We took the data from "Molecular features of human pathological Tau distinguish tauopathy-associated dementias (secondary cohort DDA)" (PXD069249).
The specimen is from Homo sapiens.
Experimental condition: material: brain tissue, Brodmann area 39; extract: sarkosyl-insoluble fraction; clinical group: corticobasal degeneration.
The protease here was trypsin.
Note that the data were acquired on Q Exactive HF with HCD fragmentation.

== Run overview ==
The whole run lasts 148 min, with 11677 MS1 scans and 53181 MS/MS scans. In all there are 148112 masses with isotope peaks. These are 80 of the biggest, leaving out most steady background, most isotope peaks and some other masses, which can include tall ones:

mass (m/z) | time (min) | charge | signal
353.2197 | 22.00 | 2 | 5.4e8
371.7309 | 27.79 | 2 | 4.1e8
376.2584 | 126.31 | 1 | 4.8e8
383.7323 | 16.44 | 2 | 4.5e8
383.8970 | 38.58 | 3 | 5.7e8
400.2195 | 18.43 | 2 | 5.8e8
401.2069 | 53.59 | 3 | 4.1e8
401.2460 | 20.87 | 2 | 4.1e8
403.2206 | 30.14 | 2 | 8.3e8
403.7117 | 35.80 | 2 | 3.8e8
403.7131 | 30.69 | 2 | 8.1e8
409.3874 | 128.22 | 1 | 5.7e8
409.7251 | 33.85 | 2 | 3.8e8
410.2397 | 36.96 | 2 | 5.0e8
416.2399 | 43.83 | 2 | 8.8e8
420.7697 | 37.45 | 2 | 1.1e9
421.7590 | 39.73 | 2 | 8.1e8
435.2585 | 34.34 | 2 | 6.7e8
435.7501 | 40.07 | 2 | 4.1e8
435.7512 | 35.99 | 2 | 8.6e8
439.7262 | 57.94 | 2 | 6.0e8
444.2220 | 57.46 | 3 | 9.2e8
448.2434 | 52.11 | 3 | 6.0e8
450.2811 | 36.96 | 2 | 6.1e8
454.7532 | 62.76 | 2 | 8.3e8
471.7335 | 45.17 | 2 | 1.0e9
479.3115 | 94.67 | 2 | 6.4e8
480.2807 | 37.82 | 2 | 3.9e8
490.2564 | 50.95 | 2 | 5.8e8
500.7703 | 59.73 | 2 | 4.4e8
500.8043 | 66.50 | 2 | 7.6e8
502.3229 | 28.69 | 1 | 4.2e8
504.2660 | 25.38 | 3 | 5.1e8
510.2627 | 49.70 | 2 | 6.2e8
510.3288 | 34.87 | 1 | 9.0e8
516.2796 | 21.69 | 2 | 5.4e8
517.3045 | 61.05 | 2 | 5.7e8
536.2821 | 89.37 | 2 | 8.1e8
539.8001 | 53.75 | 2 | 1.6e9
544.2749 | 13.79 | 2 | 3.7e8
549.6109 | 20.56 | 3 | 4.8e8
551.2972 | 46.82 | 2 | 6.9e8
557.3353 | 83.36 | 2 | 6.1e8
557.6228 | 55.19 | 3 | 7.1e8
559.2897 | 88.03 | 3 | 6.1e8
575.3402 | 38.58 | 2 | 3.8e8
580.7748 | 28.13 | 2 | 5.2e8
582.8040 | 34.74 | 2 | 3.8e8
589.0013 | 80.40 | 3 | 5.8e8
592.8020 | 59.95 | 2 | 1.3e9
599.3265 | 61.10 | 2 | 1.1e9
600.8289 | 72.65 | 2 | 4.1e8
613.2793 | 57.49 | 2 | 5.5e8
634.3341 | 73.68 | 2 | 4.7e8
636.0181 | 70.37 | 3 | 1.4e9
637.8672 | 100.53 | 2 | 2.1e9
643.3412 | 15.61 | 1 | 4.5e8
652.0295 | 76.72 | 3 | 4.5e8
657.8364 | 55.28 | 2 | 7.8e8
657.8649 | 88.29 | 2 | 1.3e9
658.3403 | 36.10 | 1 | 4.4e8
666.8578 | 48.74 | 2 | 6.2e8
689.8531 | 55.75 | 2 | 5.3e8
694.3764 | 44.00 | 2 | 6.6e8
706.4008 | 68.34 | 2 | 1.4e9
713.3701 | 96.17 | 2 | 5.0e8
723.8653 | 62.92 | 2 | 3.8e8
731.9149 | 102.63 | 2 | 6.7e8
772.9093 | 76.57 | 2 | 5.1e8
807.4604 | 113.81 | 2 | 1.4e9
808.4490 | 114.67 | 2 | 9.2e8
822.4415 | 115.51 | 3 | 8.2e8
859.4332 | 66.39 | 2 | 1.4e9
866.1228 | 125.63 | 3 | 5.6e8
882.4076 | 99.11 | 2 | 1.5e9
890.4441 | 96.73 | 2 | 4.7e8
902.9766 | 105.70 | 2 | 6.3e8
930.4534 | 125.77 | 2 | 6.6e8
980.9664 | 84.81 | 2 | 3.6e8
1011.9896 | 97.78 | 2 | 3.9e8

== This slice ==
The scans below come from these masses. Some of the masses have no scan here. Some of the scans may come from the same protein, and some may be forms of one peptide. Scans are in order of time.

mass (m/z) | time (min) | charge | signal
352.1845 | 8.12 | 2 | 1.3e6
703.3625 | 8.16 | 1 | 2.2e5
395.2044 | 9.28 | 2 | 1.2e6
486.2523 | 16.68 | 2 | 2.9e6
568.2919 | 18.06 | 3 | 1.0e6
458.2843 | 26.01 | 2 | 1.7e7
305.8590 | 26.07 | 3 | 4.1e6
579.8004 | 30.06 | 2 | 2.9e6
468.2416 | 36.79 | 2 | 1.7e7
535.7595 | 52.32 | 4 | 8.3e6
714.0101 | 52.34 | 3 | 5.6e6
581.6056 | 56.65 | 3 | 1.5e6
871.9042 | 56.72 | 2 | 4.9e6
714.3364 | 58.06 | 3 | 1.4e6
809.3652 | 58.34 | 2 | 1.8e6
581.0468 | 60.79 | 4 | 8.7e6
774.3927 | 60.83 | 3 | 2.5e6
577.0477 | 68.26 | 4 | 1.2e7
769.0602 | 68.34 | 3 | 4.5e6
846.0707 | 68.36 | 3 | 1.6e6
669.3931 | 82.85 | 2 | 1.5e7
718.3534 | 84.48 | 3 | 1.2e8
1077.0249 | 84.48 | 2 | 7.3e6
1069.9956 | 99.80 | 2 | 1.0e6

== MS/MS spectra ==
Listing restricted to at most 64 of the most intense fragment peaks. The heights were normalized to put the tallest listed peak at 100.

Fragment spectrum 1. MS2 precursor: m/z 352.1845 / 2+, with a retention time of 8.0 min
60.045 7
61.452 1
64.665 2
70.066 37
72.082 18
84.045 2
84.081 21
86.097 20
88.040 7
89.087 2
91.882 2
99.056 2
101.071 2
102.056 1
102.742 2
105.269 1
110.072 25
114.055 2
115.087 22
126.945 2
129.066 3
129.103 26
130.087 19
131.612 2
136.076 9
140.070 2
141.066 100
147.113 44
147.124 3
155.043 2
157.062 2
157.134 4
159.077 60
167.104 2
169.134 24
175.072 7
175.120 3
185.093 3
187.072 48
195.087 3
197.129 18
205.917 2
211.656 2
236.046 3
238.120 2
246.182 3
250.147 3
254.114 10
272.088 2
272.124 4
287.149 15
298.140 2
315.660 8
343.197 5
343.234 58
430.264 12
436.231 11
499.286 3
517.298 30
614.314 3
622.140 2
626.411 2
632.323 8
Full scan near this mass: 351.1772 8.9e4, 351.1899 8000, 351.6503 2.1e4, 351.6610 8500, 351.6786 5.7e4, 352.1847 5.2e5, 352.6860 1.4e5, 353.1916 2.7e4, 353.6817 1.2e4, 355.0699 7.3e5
Explained peaks: Imm-S (60.045), Imm-P (70.066), Imm-V (72.082), Imm-K-17 (84.081), Imm-D (88.040), y1-18 (129.103), y1-17 (130.087), y1 (147.113), SS-18 internal (157.062), a2 (159.077), PV-28 internal (169.134), SS internal (175.072), SP internal (185.093), b2 (187.072), PV internal (197.129), y2 (246.182), y5-18^2 (250.147), SSP-18 internal (254.114), SSP internal (272.124), y3 (343.234), y4 (430.264), y5-18 (499.286), y5 (517.298), y6-18 (614.314), y6 (632.323)
Proposed sequence: ADSSPVK
Conf.: 0.99
From: Immunoglobulin lambda constant 2 (IGLC2, P0DOY2) (or a close relative)

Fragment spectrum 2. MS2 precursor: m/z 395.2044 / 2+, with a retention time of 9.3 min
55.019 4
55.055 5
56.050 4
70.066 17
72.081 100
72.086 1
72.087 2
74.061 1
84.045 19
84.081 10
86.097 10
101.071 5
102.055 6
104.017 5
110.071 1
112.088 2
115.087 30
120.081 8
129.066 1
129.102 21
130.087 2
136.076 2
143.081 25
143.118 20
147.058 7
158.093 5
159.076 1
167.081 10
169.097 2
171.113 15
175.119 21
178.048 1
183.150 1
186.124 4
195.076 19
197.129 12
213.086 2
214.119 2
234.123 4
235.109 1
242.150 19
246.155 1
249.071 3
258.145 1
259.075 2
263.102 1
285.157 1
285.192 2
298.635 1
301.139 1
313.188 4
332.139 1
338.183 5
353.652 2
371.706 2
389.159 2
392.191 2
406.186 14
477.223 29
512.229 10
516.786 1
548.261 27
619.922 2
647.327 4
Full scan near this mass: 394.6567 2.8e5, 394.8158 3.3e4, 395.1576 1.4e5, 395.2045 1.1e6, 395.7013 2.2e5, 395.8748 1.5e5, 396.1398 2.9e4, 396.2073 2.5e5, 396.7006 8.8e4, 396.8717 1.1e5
Explained peaks: Imm-V (72.081), AG-28 internal (101.071), Imm-R-17 (112.088), a2 (115.087), AG internal (129.066), b2 (143.081), AV-28 internal (143.118), y1-17 (158.093), AV internal (171.113), y1 (175.119), b3 (242.150), a4 (285.192), b4 (313.188), y2-17 (332.139), y3-17 (389.159), y3 (406.186), y4 (477.223), y5 (548.261), y6 (647.327)
Proposed sequence: AAVAAGC(+71.04)R
Conf.: 0.99
From: Cytosol aminopeptidase (LAP3, P28838)

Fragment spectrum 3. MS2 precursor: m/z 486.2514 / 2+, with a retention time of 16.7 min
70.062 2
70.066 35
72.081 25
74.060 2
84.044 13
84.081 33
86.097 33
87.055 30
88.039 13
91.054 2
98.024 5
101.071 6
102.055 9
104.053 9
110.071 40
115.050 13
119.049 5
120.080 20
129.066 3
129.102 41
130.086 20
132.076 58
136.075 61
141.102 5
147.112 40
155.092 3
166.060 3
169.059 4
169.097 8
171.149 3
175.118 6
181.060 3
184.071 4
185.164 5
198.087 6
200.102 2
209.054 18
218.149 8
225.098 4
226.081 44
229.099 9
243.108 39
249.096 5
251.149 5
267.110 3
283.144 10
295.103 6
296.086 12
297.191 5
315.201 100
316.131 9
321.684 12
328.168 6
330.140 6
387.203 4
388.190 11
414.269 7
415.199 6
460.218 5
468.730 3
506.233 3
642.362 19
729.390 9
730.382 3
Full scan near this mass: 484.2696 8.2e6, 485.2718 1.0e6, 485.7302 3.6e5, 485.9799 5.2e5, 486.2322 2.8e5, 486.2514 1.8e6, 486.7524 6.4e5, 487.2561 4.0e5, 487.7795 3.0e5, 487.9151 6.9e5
Explained peaks: Imm-P (70.066), Imm-V (72.081), Imm-Q-17 (84.044), Imm-K-17 (84.081), a1 (87.055), Imm-Q (101.071), Imm-M (104.053), y1-18 (129.102), y1-17 (130.086), PA-28 internal (141.102), y1 (147.112), PA internal (169.097), y2 (218.149), b2-18 (225.098), b2-17 (226.081), PM internal (229.099), b2 (243.108), y3-18 (297.191), y3 (315.201), SPM internal (316.131), y6^2 (321.684), PMV internal (328.168), b3 (330.140), y4 (414.269), SPMV internal (415.199), y6 (642.362), y7 (729.390)
Proposed sequence: NQSPMVPAK
Conf.: 0.99
From: Microtubule-associated protein 6 (MAP6, Q96JE9)

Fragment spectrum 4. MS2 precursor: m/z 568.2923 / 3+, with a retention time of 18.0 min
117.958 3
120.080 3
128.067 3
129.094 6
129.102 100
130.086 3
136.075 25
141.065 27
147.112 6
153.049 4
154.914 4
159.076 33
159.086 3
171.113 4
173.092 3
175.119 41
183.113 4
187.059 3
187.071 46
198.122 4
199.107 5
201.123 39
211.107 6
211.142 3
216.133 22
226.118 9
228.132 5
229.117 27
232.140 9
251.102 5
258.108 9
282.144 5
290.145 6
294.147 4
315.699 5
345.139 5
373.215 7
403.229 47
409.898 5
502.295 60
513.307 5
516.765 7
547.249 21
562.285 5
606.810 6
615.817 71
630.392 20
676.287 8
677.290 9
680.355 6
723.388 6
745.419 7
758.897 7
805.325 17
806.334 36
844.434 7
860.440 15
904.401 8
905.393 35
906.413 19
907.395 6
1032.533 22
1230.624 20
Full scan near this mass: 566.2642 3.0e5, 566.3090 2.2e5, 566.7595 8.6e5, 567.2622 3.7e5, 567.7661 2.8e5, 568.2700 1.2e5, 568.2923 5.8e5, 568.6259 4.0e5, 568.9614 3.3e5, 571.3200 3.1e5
Explained peaks: a2 (159.076), PT-28 internal (171.113), TA internal (173.092), y1 (175.119), b2 (187.071), SK-18 internal (198.122), PT internal (199.107), ID-28 internal (201.123), SK internal (216.133), ID internal (229.117), b3 (258.108), y2 (290.145), y5^2 (315.699), b4 (345.139), y6^2 (373.215), y3 (403.229), y4 (502.295), y9^2 (516.765), precursor-18^3 (562.285), y11-18^2 (606.810), y11^2 (615.817), y5 (630.392), y13^2 (723.388), y6 (745.419), y14^2 (758.897), y7 (860.440), y9 (1032.533), y11 (1230.624)
Proposed sequence: GEASKPTTADN(+0.98)KVIDR
Conf.: 0.99
From: Microtubule-associated protein 6 (MAP6, Q96JE9)

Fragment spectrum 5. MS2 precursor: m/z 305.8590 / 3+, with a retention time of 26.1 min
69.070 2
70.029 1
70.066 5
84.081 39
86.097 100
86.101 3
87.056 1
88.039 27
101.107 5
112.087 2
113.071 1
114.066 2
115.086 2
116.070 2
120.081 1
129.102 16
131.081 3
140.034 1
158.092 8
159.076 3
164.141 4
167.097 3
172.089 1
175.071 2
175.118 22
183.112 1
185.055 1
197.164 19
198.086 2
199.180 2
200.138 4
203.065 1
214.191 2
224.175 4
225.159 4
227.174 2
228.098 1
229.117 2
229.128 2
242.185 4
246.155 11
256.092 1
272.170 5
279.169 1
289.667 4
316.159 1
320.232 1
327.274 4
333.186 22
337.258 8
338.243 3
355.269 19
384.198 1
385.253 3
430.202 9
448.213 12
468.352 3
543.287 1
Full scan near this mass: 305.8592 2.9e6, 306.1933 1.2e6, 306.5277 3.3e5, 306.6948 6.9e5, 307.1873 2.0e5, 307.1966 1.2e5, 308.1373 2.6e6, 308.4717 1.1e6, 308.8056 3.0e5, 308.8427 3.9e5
Explained peaks: Imm-K-17 (84.081), Imm-L/I (86.097), Imm-D (88.039), a1 (101.107), Imm-R-17 (112.087), SA-28 internal (131.081), y1-17 (158.092), SA internal (159.076), y3^2 (167.097), DS-28 internal (175.071), y1 (175.118), DS-18 internal (185.055), LI-28 internal (199.180), DS internal (203.065), a2 (214.191), b2-18 (224.175), b2-17 (225.159), LI internal (227.174), LD internal (229.117), y2-17 (229.128), b2 (242.185), y2 (246.155), y3-17 (316.159), a3 (327.274), y3 (333.186), b3-18 (337.258), b3-17 (338.243), b3 (355.269), y4-18 (430.202), y4 (448.213), b4 (468.352), y5-18 (543.287)
Proposed sequence: KLILDSAR
Conf.: 0.99
From: Transketolase (TKT, P29401)

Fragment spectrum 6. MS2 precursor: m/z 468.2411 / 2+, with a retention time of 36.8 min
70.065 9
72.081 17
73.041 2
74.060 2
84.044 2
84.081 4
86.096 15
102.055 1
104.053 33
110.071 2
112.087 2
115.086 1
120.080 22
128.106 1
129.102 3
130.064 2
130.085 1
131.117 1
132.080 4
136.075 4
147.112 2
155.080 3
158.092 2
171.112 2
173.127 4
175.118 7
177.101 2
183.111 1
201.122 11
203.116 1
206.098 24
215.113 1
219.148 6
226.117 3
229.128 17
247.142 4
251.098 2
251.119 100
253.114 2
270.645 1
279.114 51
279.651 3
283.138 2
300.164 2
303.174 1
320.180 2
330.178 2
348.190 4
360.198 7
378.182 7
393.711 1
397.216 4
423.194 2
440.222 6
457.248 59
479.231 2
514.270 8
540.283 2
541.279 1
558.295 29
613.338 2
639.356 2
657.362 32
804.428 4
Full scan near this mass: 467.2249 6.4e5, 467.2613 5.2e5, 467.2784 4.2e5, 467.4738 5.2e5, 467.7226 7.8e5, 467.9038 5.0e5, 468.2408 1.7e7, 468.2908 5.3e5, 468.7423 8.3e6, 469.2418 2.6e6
Explained peaks: Imm-P (70.065), Imm-V (72.081), Imm-T (74.060), Imm-M (104.053), Imm-R-17 (112.087), Imm-F (120.080), PG internal (155.080), y1-17 (158.092), VT-28 internal (173.127), y1 (175.118), VT-18 internal (183.111), VT internal (201.122), y2-17 (215.113), FV-28 internal (219.148), PGA internal (226.117), y5^2 (229.128), FV internal (247.142), a2 (251.119), y6-18^2 (270.645), b2 (279.114), y6^2 (279.651), PGAG internal (283.138), y3 (303.174), y7-18^2 (320.180), FVT-18 internal (330.178), FVT internal (348.190), y4 (360.198), b3 (378.182), y8-18^2 (393.711), y5-17 (440.222), y5 (457.248), b4 (479.231), y6-18 (540.283), y6 (558.295), y7-18 (639.356), y7 (657.362), y8 (804.428)
Proposed sequence: MFVTPGAGR
Conf.: 0.99
From: Dihydropyrimidinase-related protein 4 (DPYSL4, O14531)

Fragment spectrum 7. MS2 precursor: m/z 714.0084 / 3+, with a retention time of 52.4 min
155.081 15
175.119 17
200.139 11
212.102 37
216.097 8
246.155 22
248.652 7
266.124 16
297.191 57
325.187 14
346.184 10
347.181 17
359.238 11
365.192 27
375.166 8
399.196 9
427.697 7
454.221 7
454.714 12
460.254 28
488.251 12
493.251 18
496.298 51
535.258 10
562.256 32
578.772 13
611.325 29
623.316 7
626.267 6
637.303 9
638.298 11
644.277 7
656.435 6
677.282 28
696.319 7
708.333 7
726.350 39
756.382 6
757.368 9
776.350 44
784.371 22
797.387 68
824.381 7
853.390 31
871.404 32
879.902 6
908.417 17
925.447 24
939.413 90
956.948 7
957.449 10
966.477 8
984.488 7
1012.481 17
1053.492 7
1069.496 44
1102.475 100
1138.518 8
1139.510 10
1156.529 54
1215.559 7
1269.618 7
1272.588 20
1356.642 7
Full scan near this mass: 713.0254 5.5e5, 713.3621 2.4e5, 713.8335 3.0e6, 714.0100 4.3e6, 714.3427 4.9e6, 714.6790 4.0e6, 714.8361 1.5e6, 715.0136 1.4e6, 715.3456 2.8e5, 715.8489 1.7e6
Explained peaks: y1 (175.119), a2 (200.139), QS internal (216.097), y2 (246.155), y4^2 (248.652), HQ internal (266.124), b3-18 (347.181), y3 (359.238), b3 (365.192), y7^2 (399.196), b8-17^2 (427.697), y8-18^2 (454.221), y8-17^2 (454.714), b4 (493.251), y4 (496.298), y10^2 (535.258), y11^2 (578.772), y5 (611.325), b6 (637.303), y18^3 (638.298), precursor-17^3 (708.333), y6 (726.350), a7 (756.382), b7 (784.371), y7 (797.387), y16^2 (824.381), b8-18 (853.390), b8 (871.404), y17-17^2 (879.902), y8-17 (908.417), y8 (925.447), b18-17^2 (939.413), y18^2 (956.948), y18^2 13C (957.449), b9-18 (966.477), b9 (984.488), y9 (1012.481), y10 (1069.496), y11-18 (1138.518), y11-17 (1139.510), y11 (1156.529), b12 (1215.559), y12 (1269.618), y13 (1356.642)
Proposed sequence: NLHQSGFSLSGSQADDHIAR
Conf.: 0.99
From: Dihydropyrimidinase-related protein 4 (DPYSL4, O14531)
Likely interfering peptide: GPGLYYVDSEGNR [z=2] - b2 (155.081), b3 (212.102), b4 (325.187), y3 (346.184), b5 (488.251), y5 (562.256), y6 (677.282), y7 (776.350), y9 (1102.475), y11 (1272.588)

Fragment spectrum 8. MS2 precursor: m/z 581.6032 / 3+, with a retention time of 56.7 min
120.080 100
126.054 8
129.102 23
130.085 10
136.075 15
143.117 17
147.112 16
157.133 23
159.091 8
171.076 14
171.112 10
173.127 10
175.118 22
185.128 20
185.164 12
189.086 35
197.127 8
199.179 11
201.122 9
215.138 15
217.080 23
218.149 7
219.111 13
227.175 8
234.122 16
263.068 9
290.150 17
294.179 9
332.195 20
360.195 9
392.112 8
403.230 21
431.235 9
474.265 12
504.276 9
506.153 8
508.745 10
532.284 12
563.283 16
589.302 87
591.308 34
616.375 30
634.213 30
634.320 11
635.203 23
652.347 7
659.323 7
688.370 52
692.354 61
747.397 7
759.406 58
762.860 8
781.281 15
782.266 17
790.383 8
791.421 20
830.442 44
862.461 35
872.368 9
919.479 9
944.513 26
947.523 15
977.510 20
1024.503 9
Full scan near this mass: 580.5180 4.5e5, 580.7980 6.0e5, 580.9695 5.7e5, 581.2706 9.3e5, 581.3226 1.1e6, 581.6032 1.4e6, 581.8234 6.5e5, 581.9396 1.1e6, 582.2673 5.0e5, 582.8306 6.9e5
Explained peaks: Imm-F (120.080), y1-18 (129.102), y1-17 (130.085), y1 (147.112), y2-17 (201.122), y2 (218.149), b2 (263.068), b3 (392.112), y4 (403.230), y5 (504.276), b4 (506.153), y6 (591.308), y7 (692.354), b6 (782.266), y8 (791.421), y9 (862.461)
Proposed sequence: M(+15.99)DENEFVAVTSTNAAK
Conf.: 0.98
From: Dihydropyrimidinase-related protein 4 (DPYSL4, O14531)

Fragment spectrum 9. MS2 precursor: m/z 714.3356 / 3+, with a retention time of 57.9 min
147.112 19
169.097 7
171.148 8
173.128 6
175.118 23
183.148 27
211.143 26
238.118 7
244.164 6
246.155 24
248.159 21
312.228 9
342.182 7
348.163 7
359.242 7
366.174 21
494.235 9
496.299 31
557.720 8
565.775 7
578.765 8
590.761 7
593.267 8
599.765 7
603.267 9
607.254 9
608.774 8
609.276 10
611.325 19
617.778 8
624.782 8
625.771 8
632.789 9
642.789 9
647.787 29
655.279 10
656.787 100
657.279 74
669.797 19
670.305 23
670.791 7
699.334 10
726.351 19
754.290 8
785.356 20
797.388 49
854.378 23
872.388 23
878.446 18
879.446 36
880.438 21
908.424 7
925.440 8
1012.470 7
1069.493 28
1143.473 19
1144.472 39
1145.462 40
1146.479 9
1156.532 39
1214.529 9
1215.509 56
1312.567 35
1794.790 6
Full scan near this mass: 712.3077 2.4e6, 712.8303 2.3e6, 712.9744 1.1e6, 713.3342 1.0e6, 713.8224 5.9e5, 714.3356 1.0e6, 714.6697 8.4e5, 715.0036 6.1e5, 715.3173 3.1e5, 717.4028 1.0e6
Relative to scan 7, this peptide measures about 0.98 Da heavier. The peaks in common include scan 7's y5, y6, y7, y8, y9, y10, y11 and y11^2. Shifted by that mass: that scan's b3 to 366.174, b4 to 494.235, b7 to 785.356, b8 to 872.388.
Explained peaks: y1 (175.118), y2 (246.155), b3-18 (348.163), y3 (359.242), b3 (366.174), b4 (494.235), y4 (496.299), y11^2 (578.765), b12^2 (608.774), b12^2 13C (609.276), y5 (611.325), y13-17^2 (670.305), b14-18^2 (699.334), y6 (726.351), b7 (785.356), y7 (797.388), b8-18 (854.378), b8 (872.388), y8-17 (908.424), y8 (925.440), y9 (1012.470), y10 (1069.493), y11 (1156.532)
Proposed sequence: N(+0.98)LHQSGFSLSGSQADDHIAR
Conf.: 0.95
From: Dihydropyrimidinase-related protein 4 (DPYSL4, O14531)

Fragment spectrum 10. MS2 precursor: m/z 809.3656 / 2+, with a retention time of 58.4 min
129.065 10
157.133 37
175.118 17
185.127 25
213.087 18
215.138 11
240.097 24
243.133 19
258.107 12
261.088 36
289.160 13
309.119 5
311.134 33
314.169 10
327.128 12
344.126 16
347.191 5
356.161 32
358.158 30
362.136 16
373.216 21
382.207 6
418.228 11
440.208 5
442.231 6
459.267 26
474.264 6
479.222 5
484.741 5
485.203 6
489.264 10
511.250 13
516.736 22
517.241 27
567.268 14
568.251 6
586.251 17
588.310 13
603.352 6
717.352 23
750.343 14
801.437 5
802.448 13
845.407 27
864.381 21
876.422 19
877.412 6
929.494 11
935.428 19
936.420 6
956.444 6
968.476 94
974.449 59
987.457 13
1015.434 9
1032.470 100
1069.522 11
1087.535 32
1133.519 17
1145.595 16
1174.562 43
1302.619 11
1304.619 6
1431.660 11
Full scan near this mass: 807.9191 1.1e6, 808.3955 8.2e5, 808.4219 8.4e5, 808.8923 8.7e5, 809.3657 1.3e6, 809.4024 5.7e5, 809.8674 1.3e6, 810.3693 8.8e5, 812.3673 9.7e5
Explained peaks: y1 (175.118), MET-18 internal (344.126), b3 (356.161), MET internal (362.136), y3 (373.216), y4 (474.264), y9-64^2 (484.741), b4 (485.203), y9^2 (516.736), y9^2 13C (517.241), y10^2 (567.268), b5 (586.251), y6 (750.343), y7 (864.381), y8 (935.428), y9-64 (968.476), y9-17 (1015.434), y9 (1032.470), y10-64 (1069.522), y10 (1133.519)
Proposed sequence: (-17.03)-QLMETPANEM(+15.99)TPTR
Conf.: 0.99
From: Cytosol aminopeptidase (LAP3, P28838)
Likely interfering peptide: AIEQSIEQEEGLNR [z=2] - b2 (185.127), y2 (289.160), b3 (314.169), y4 (459.267), y5 (588.310), y6 (717.352), y7 (845.407), y8 (974.449), y9 (1087.535), y10 (1174.562), y11 (1302.619), y12 (1431.660)

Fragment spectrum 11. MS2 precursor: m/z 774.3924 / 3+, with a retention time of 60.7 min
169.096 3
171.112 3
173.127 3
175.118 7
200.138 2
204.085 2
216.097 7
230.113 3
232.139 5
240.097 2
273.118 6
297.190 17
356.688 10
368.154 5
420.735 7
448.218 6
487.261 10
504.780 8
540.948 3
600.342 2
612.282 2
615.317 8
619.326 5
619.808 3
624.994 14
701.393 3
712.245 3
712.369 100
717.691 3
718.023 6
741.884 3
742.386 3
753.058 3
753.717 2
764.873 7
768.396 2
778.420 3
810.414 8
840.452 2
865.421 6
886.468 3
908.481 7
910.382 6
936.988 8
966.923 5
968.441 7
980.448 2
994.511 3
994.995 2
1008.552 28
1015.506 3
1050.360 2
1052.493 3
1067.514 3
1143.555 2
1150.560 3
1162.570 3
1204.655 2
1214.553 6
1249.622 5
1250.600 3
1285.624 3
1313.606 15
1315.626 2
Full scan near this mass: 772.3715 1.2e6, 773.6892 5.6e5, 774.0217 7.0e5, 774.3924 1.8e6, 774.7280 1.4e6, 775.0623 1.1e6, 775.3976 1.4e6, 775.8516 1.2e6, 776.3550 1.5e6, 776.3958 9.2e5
Explained peaks: PA internal (169.096), b2 (171.112), y1 (175.118), AK internal (200.138), SGA internal (216.097), GSGA internal (273.118), PAK internal (297.190), y8^2 (356.688), y9^2 (420.735), y11^2 (504.780), y7 (615.317), y8 (712.369), y21^3 (717.691), y21^3 13C (718.023), y15^2 (741.884), y15^2 13C (742.386), precursor-64^3 (753.058), y16-64^2 (778.420), y16^2 (810.414), y18^2 (908.481), y19^2 (936.988), b9 (968.441), y11 (1008.552), b10 (1067.514), b11 (1214.553), a12 (1285.624), b12 (1313.606)
Proposed sequence: GLYDGPVHEVM(+15.99)VPAKPGSGAPAR
Conf.: 0.99
From: Dihydropyrimidinase-related protein 4 (DPYSL4, O14531)

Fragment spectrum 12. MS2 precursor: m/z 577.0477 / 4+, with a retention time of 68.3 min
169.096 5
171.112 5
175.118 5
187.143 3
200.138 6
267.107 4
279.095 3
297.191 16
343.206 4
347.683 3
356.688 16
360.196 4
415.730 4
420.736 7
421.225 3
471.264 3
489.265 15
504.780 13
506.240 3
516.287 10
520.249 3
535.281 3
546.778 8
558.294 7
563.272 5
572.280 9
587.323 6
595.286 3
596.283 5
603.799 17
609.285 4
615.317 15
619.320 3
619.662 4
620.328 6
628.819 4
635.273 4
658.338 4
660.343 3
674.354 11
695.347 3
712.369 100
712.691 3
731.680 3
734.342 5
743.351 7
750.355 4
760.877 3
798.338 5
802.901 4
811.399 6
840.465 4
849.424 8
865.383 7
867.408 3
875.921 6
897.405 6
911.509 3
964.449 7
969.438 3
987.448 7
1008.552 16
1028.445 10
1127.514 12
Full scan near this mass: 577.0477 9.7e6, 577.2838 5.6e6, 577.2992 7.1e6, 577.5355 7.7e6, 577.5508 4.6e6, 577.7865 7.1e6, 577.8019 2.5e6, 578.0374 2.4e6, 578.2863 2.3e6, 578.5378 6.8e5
Compared with scan 11, the neutral mass is about 15.99 Da lighter. Recurring here: scan 11's b2, y1, y7, y8, y8^2, y9^2, y11 and y11^2.
Explained peaks: PA internal (169.096), b2 (171.112), y1 (175.118), AK internal (200.138), HE internal (267.107), YD internal (279.095), PAK internal (297.191), y3 (343.206), y8-18^2 (347.683), y8^2 (356.688), y9^2 (420.736), y5 (471.264), y11^2 (504.780), y16^3 (535.281), y6 (558.294), y7 (615.317), y19^3 (619.662), y8-17 (695.347), y8 (712.369), y9 (840.465), y10 (911.509), y11 (1008.552)
Proposed sequence: GLYDGPVHEVMVPAKPGSGAPAR
Conf.: 0.99
From: Dihydropyrimidinase-related protein 4 (DPYSL4, O14531)
Likely interfering peptide: RLTGFHETSNINDFSAGVANR [z=4] - y3 (360.196), y5 (516.287), y6 (587.323), y7 (674.354)

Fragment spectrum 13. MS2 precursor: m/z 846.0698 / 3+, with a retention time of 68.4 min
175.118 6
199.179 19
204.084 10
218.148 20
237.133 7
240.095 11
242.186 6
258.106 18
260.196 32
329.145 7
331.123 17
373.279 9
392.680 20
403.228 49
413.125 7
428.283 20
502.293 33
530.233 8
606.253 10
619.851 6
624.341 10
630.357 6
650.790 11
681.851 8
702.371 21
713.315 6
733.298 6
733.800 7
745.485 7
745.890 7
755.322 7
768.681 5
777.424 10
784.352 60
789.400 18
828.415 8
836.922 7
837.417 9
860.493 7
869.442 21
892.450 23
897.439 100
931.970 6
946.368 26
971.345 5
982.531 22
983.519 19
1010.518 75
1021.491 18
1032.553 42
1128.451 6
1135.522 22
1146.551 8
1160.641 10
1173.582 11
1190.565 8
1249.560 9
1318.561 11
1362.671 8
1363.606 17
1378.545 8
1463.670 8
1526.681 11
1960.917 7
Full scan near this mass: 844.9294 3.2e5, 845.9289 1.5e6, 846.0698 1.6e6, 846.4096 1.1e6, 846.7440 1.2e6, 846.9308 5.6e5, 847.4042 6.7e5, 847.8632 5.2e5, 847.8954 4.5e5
Explained peaks: y2 (218.148), b7^2 (392.680), y4 (403.228), y5 (502.293), y6 (630.357), b6 (713.315), y13-17^2 (755.322), y7 (777.424), b7 (784.352), a8 (869.442), y8 (892.450), b8 (897.439), a9 (982.531), b9 (1010.518), y9 (1021.491), y10 (1135.522), b10 (1173.582), y11 (1249.560), y12 (1363.606), y13 (1526.681)
Proposed sequence: TS(+27.99)RPENAIIYNNNEDFQVGQAK
Conf.: 0.40
Next best: (+27.99)-TSRPENAIIYNNNEDFQVGQAK (0.30); T(+27.99)SRPENAIIYNNNEDFQVGQAK (0.15)
Localization is not certain.
From: Transketolase (TKT, P29401)

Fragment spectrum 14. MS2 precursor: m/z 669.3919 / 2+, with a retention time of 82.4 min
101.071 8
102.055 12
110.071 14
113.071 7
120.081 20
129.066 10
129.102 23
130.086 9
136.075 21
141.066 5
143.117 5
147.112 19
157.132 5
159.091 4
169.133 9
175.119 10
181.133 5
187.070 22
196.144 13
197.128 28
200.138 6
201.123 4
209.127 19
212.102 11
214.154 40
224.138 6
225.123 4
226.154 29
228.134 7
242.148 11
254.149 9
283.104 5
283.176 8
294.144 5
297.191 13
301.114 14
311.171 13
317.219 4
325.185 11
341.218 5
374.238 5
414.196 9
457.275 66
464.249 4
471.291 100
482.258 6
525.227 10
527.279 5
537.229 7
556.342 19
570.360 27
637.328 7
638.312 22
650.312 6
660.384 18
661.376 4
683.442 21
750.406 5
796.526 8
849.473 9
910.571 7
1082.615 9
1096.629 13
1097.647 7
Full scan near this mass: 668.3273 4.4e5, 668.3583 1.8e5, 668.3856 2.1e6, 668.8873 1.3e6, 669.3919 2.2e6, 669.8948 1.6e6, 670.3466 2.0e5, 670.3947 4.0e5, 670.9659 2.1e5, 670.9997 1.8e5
Explained peaks: a1 (101.071), Imm-E (102.055), y1-18 (129.102), y1-17 (130.086), y1 (147.112), VP-28 internal (169.133), GE internal (187.070), VP internal (197.128), NL-28 internal (200.138), PGG internal (212.102), a2 (214.154), b2-18 (224.138), b2-17 (225.123), NL internal (228.134), b2 (242.148), VPG internal (254.149), GEN-18 internal (283.104), GEN internal (301.114), VPGG internal (311.171), y3 (317.219), PGGI internal (325.185), NLI internal (341.218), y4 (374.238), IGEN internal (414.196), y5 (471.291), b5-17 (525.227), y6 (570.360), b6-18 (637.328), b6-17 (638.312), precursor-18^2 (660.384), y7 (683.442), b7-18 (750.406), y8 (796.526), b8-18 (849.473), y9 (910.571), y11 (1096.629)
Proposed sequence: QIGENLIVPGGIK
Conf.: 0.99
From: Dihydropyrimidinase-related protein 4 (DPYSL4, O14531)

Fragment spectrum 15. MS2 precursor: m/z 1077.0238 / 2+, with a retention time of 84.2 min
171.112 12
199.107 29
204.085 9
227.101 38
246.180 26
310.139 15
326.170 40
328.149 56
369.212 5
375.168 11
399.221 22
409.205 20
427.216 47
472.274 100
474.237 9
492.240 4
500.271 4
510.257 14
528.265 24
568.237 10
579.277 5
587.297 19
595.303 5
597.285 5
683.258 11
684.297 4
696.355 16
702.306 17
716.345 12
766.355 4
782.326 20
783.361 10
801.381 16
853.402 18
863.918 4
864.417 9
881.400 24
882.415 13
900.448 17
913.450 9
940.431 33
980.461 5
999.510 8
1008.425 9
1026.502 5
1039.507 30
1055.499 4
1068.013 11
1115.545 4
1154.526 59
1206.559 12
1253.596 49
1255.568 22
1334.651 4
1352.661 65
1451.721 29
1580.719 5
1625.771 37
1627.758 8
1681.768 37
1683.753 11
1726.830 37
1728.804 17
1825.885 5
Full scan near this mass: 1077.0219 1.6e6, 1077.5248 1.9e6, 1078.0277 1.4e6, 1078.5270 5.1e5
Explained peaks: a2 (171.112), b2 (199.107), PE internal (227.101), y2 (246.180), b3-18 (310.139), PEV internal (326.170), b3 (328.149), VTC(+71.04) internal (375.168), a4 (399.221), b4-18 (409.205), b4 (427.216), y4 (472.274), VTC(+71.04)V internal (474.237), a5 (500.271), b5-18 (510.257), b5 (528.265), y5 (587.297), b6-18 (684.297), b6 (702.306), y6 (716.345), b7-18 (783.361), b7 (801.381), y7 (853.402), y15^2 (863.918), b8 (900.448), y16^2 (913.450), y8 (940.431), b9 (999.510), y18^2 (1026.502), y9 (1039.507), precursor-18^2 (1068.013), y10 (1154.526), y11 (1253.596), y12-18 (1334.651), y12 (1352.661), y13 (1451.721), y14 (1625.771), b15 (1681.768), y15 (1726.830), y16 (1825.885)
Proposed sequence: TPEVTC(+71.04)VVVDVSHEDPEVK
Conf.: 0.99
From: Immunoglobulin gamma-1 heavy chain (P0DOX5) (or a close relative)

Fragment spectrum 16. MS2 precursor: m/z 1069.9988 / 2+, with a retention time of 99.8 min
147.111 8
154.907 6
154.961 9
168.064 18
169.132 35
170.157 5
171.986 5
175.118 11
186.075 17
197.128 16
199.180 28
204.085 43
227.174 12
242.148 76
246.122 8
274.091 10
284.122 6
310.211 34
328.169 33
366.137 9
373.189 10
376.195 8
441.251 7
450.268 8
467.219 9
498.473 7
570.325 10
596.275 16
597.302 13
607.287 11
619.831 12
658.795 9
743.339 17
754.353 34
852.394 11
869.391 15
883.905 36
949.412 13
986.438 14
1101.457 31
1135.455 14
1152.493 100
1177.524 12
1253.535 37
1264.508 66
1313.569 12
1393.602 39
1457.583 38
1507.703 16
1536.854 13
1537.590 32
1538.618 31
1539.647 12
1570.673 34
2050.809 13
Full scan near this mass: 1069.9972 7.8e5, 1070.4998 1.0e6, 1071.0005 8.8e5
Explained peaks: y1 (147.111), b2 (242.148), PAD internal (284.122), PVL internal (310.211), MPV internal (328.169), b3 (373.189), MPVL internal (441.251), y5 (607.287), y6 (754.353), y7 (869.391), y16^2 (883.905), y17^2 (949.412), y10-17 (1135.455), y10 (1152.493), y11 (1253.535), y13-64 (1393.602), y13 (1457.583), y14 (1570.673)
Proposed sequence: LQMPVLGM(+15.99)TPADDFC(+71.04)QGTK
Conf.: 0.99
From: Dihydropyrimidinase-related protein 4 (DPYSL4, O14531)

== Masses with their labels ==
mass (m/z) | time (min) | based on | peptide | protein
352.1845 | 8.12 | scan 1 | ADSSPVK | IGLC2 (or a close relative)
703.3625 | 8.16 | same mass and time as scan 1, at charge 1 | ADSSPVK | IGLC2 (or a close relative)
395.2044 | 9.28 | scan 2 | AAVAAGC(+71.04)R | LAP3
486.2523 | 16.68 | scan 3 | NQSPMVPAK | MAP6
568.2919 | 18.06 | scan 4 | GEASKPTTADN(+0.98)KVIDR | MAP6
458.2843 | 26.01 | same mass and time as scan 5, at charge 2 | KLILDSAR | TKT
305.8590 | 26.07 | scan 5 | KLILDSAR | TKT
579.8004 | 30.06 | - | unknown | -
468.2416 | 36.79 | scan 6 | MFVTPGAGR | DPYSL4
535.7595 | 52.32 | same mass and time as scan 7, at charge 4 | NLHQSGFSLSGSQADDHIAR | DPYSL4
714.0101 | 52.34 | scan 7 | NLHQSGFSLSGSQADDHIAR | DPYSL4
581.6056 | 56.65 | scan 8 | M(+15.99)DENEFVAVTSTNAAK | DPYSL4
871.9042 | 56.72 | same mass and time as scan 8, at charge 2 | M(+15.99)DENEFVAVTSTNAAK | DPYSL4
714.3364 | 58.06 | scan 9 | N(+0.98)LHQSGFSLSGSQADDHIAR | DPYSL4
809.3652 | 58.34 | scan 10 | (-17.03)-QLMETPANEM(+15.99)TPTR | LAP3
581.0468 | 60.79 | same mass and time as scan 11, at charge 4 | GLYDGPVHEVM(+15.99)VPAKPGSGAPAR | DPYSL4
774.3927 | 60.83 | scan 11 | GLYDGPVHEVM(+15.99)VPAKPGSGAPAR | DPYSL4
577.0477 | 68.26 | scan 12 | GLYDGPVHEVMVPAKPGSGAPAR | DPYSL4
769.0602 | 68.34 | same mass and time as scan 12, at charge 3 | GLYDGPVHEVMVPAKPGSGAPAR | DPYSL4
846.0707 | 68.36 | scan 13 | TS(+27.99)RPENAIIYNNNEDFQVGQAK (site uncertain) | TKT
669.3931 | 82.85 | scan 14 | QIGENLIVPGGIK | DPYSL4
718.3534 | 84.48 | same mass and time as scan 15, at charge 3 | TPEVTC(+71.04)VVVDVSHEDPEVK | Immunoglobulin gamma-1 heavy chain (P0DOX5) (or a close relative)
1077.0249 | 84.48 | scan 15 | TPEVTC(+71.04)VVVDVSHEDPEVK | Immunoglobulin gamma-1 heavy chain (P0DOX5) (or a close relative)
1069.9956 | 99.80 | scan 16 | LQMPVLGM(+15.99)TPADDFC(+71.04)QGTK | DPYSL4

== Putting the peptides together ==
- Scans 2 and 10: 2 peptides of Cytosol aminopeptidase (LAP3, P28838). These scans cover residues 123-130 and 201-214 of its 519 residues.
- Scans 3 and 4: 2 peptides of Microtubule-associated protein 6 (MAP6, Q96JE9). These scans cover residues 342-357 and 539-547 of its 813 residues.
- Scans 5 and 13: 2 peptides of Transketolase (TKT, P29401). These scans cover residues 472-493 and 543-550 of its 623 residues.
- Scans 6, 7, 8, 9, 11, 12, 14 and 16: 6 peptides of Dihydropyrimidinase-related protein 4 (DPYSL4, O14531). These scans cover residues 44-56, 76-94, 375-390, 459-467, 497-519 and 533-552 of its 572 residues.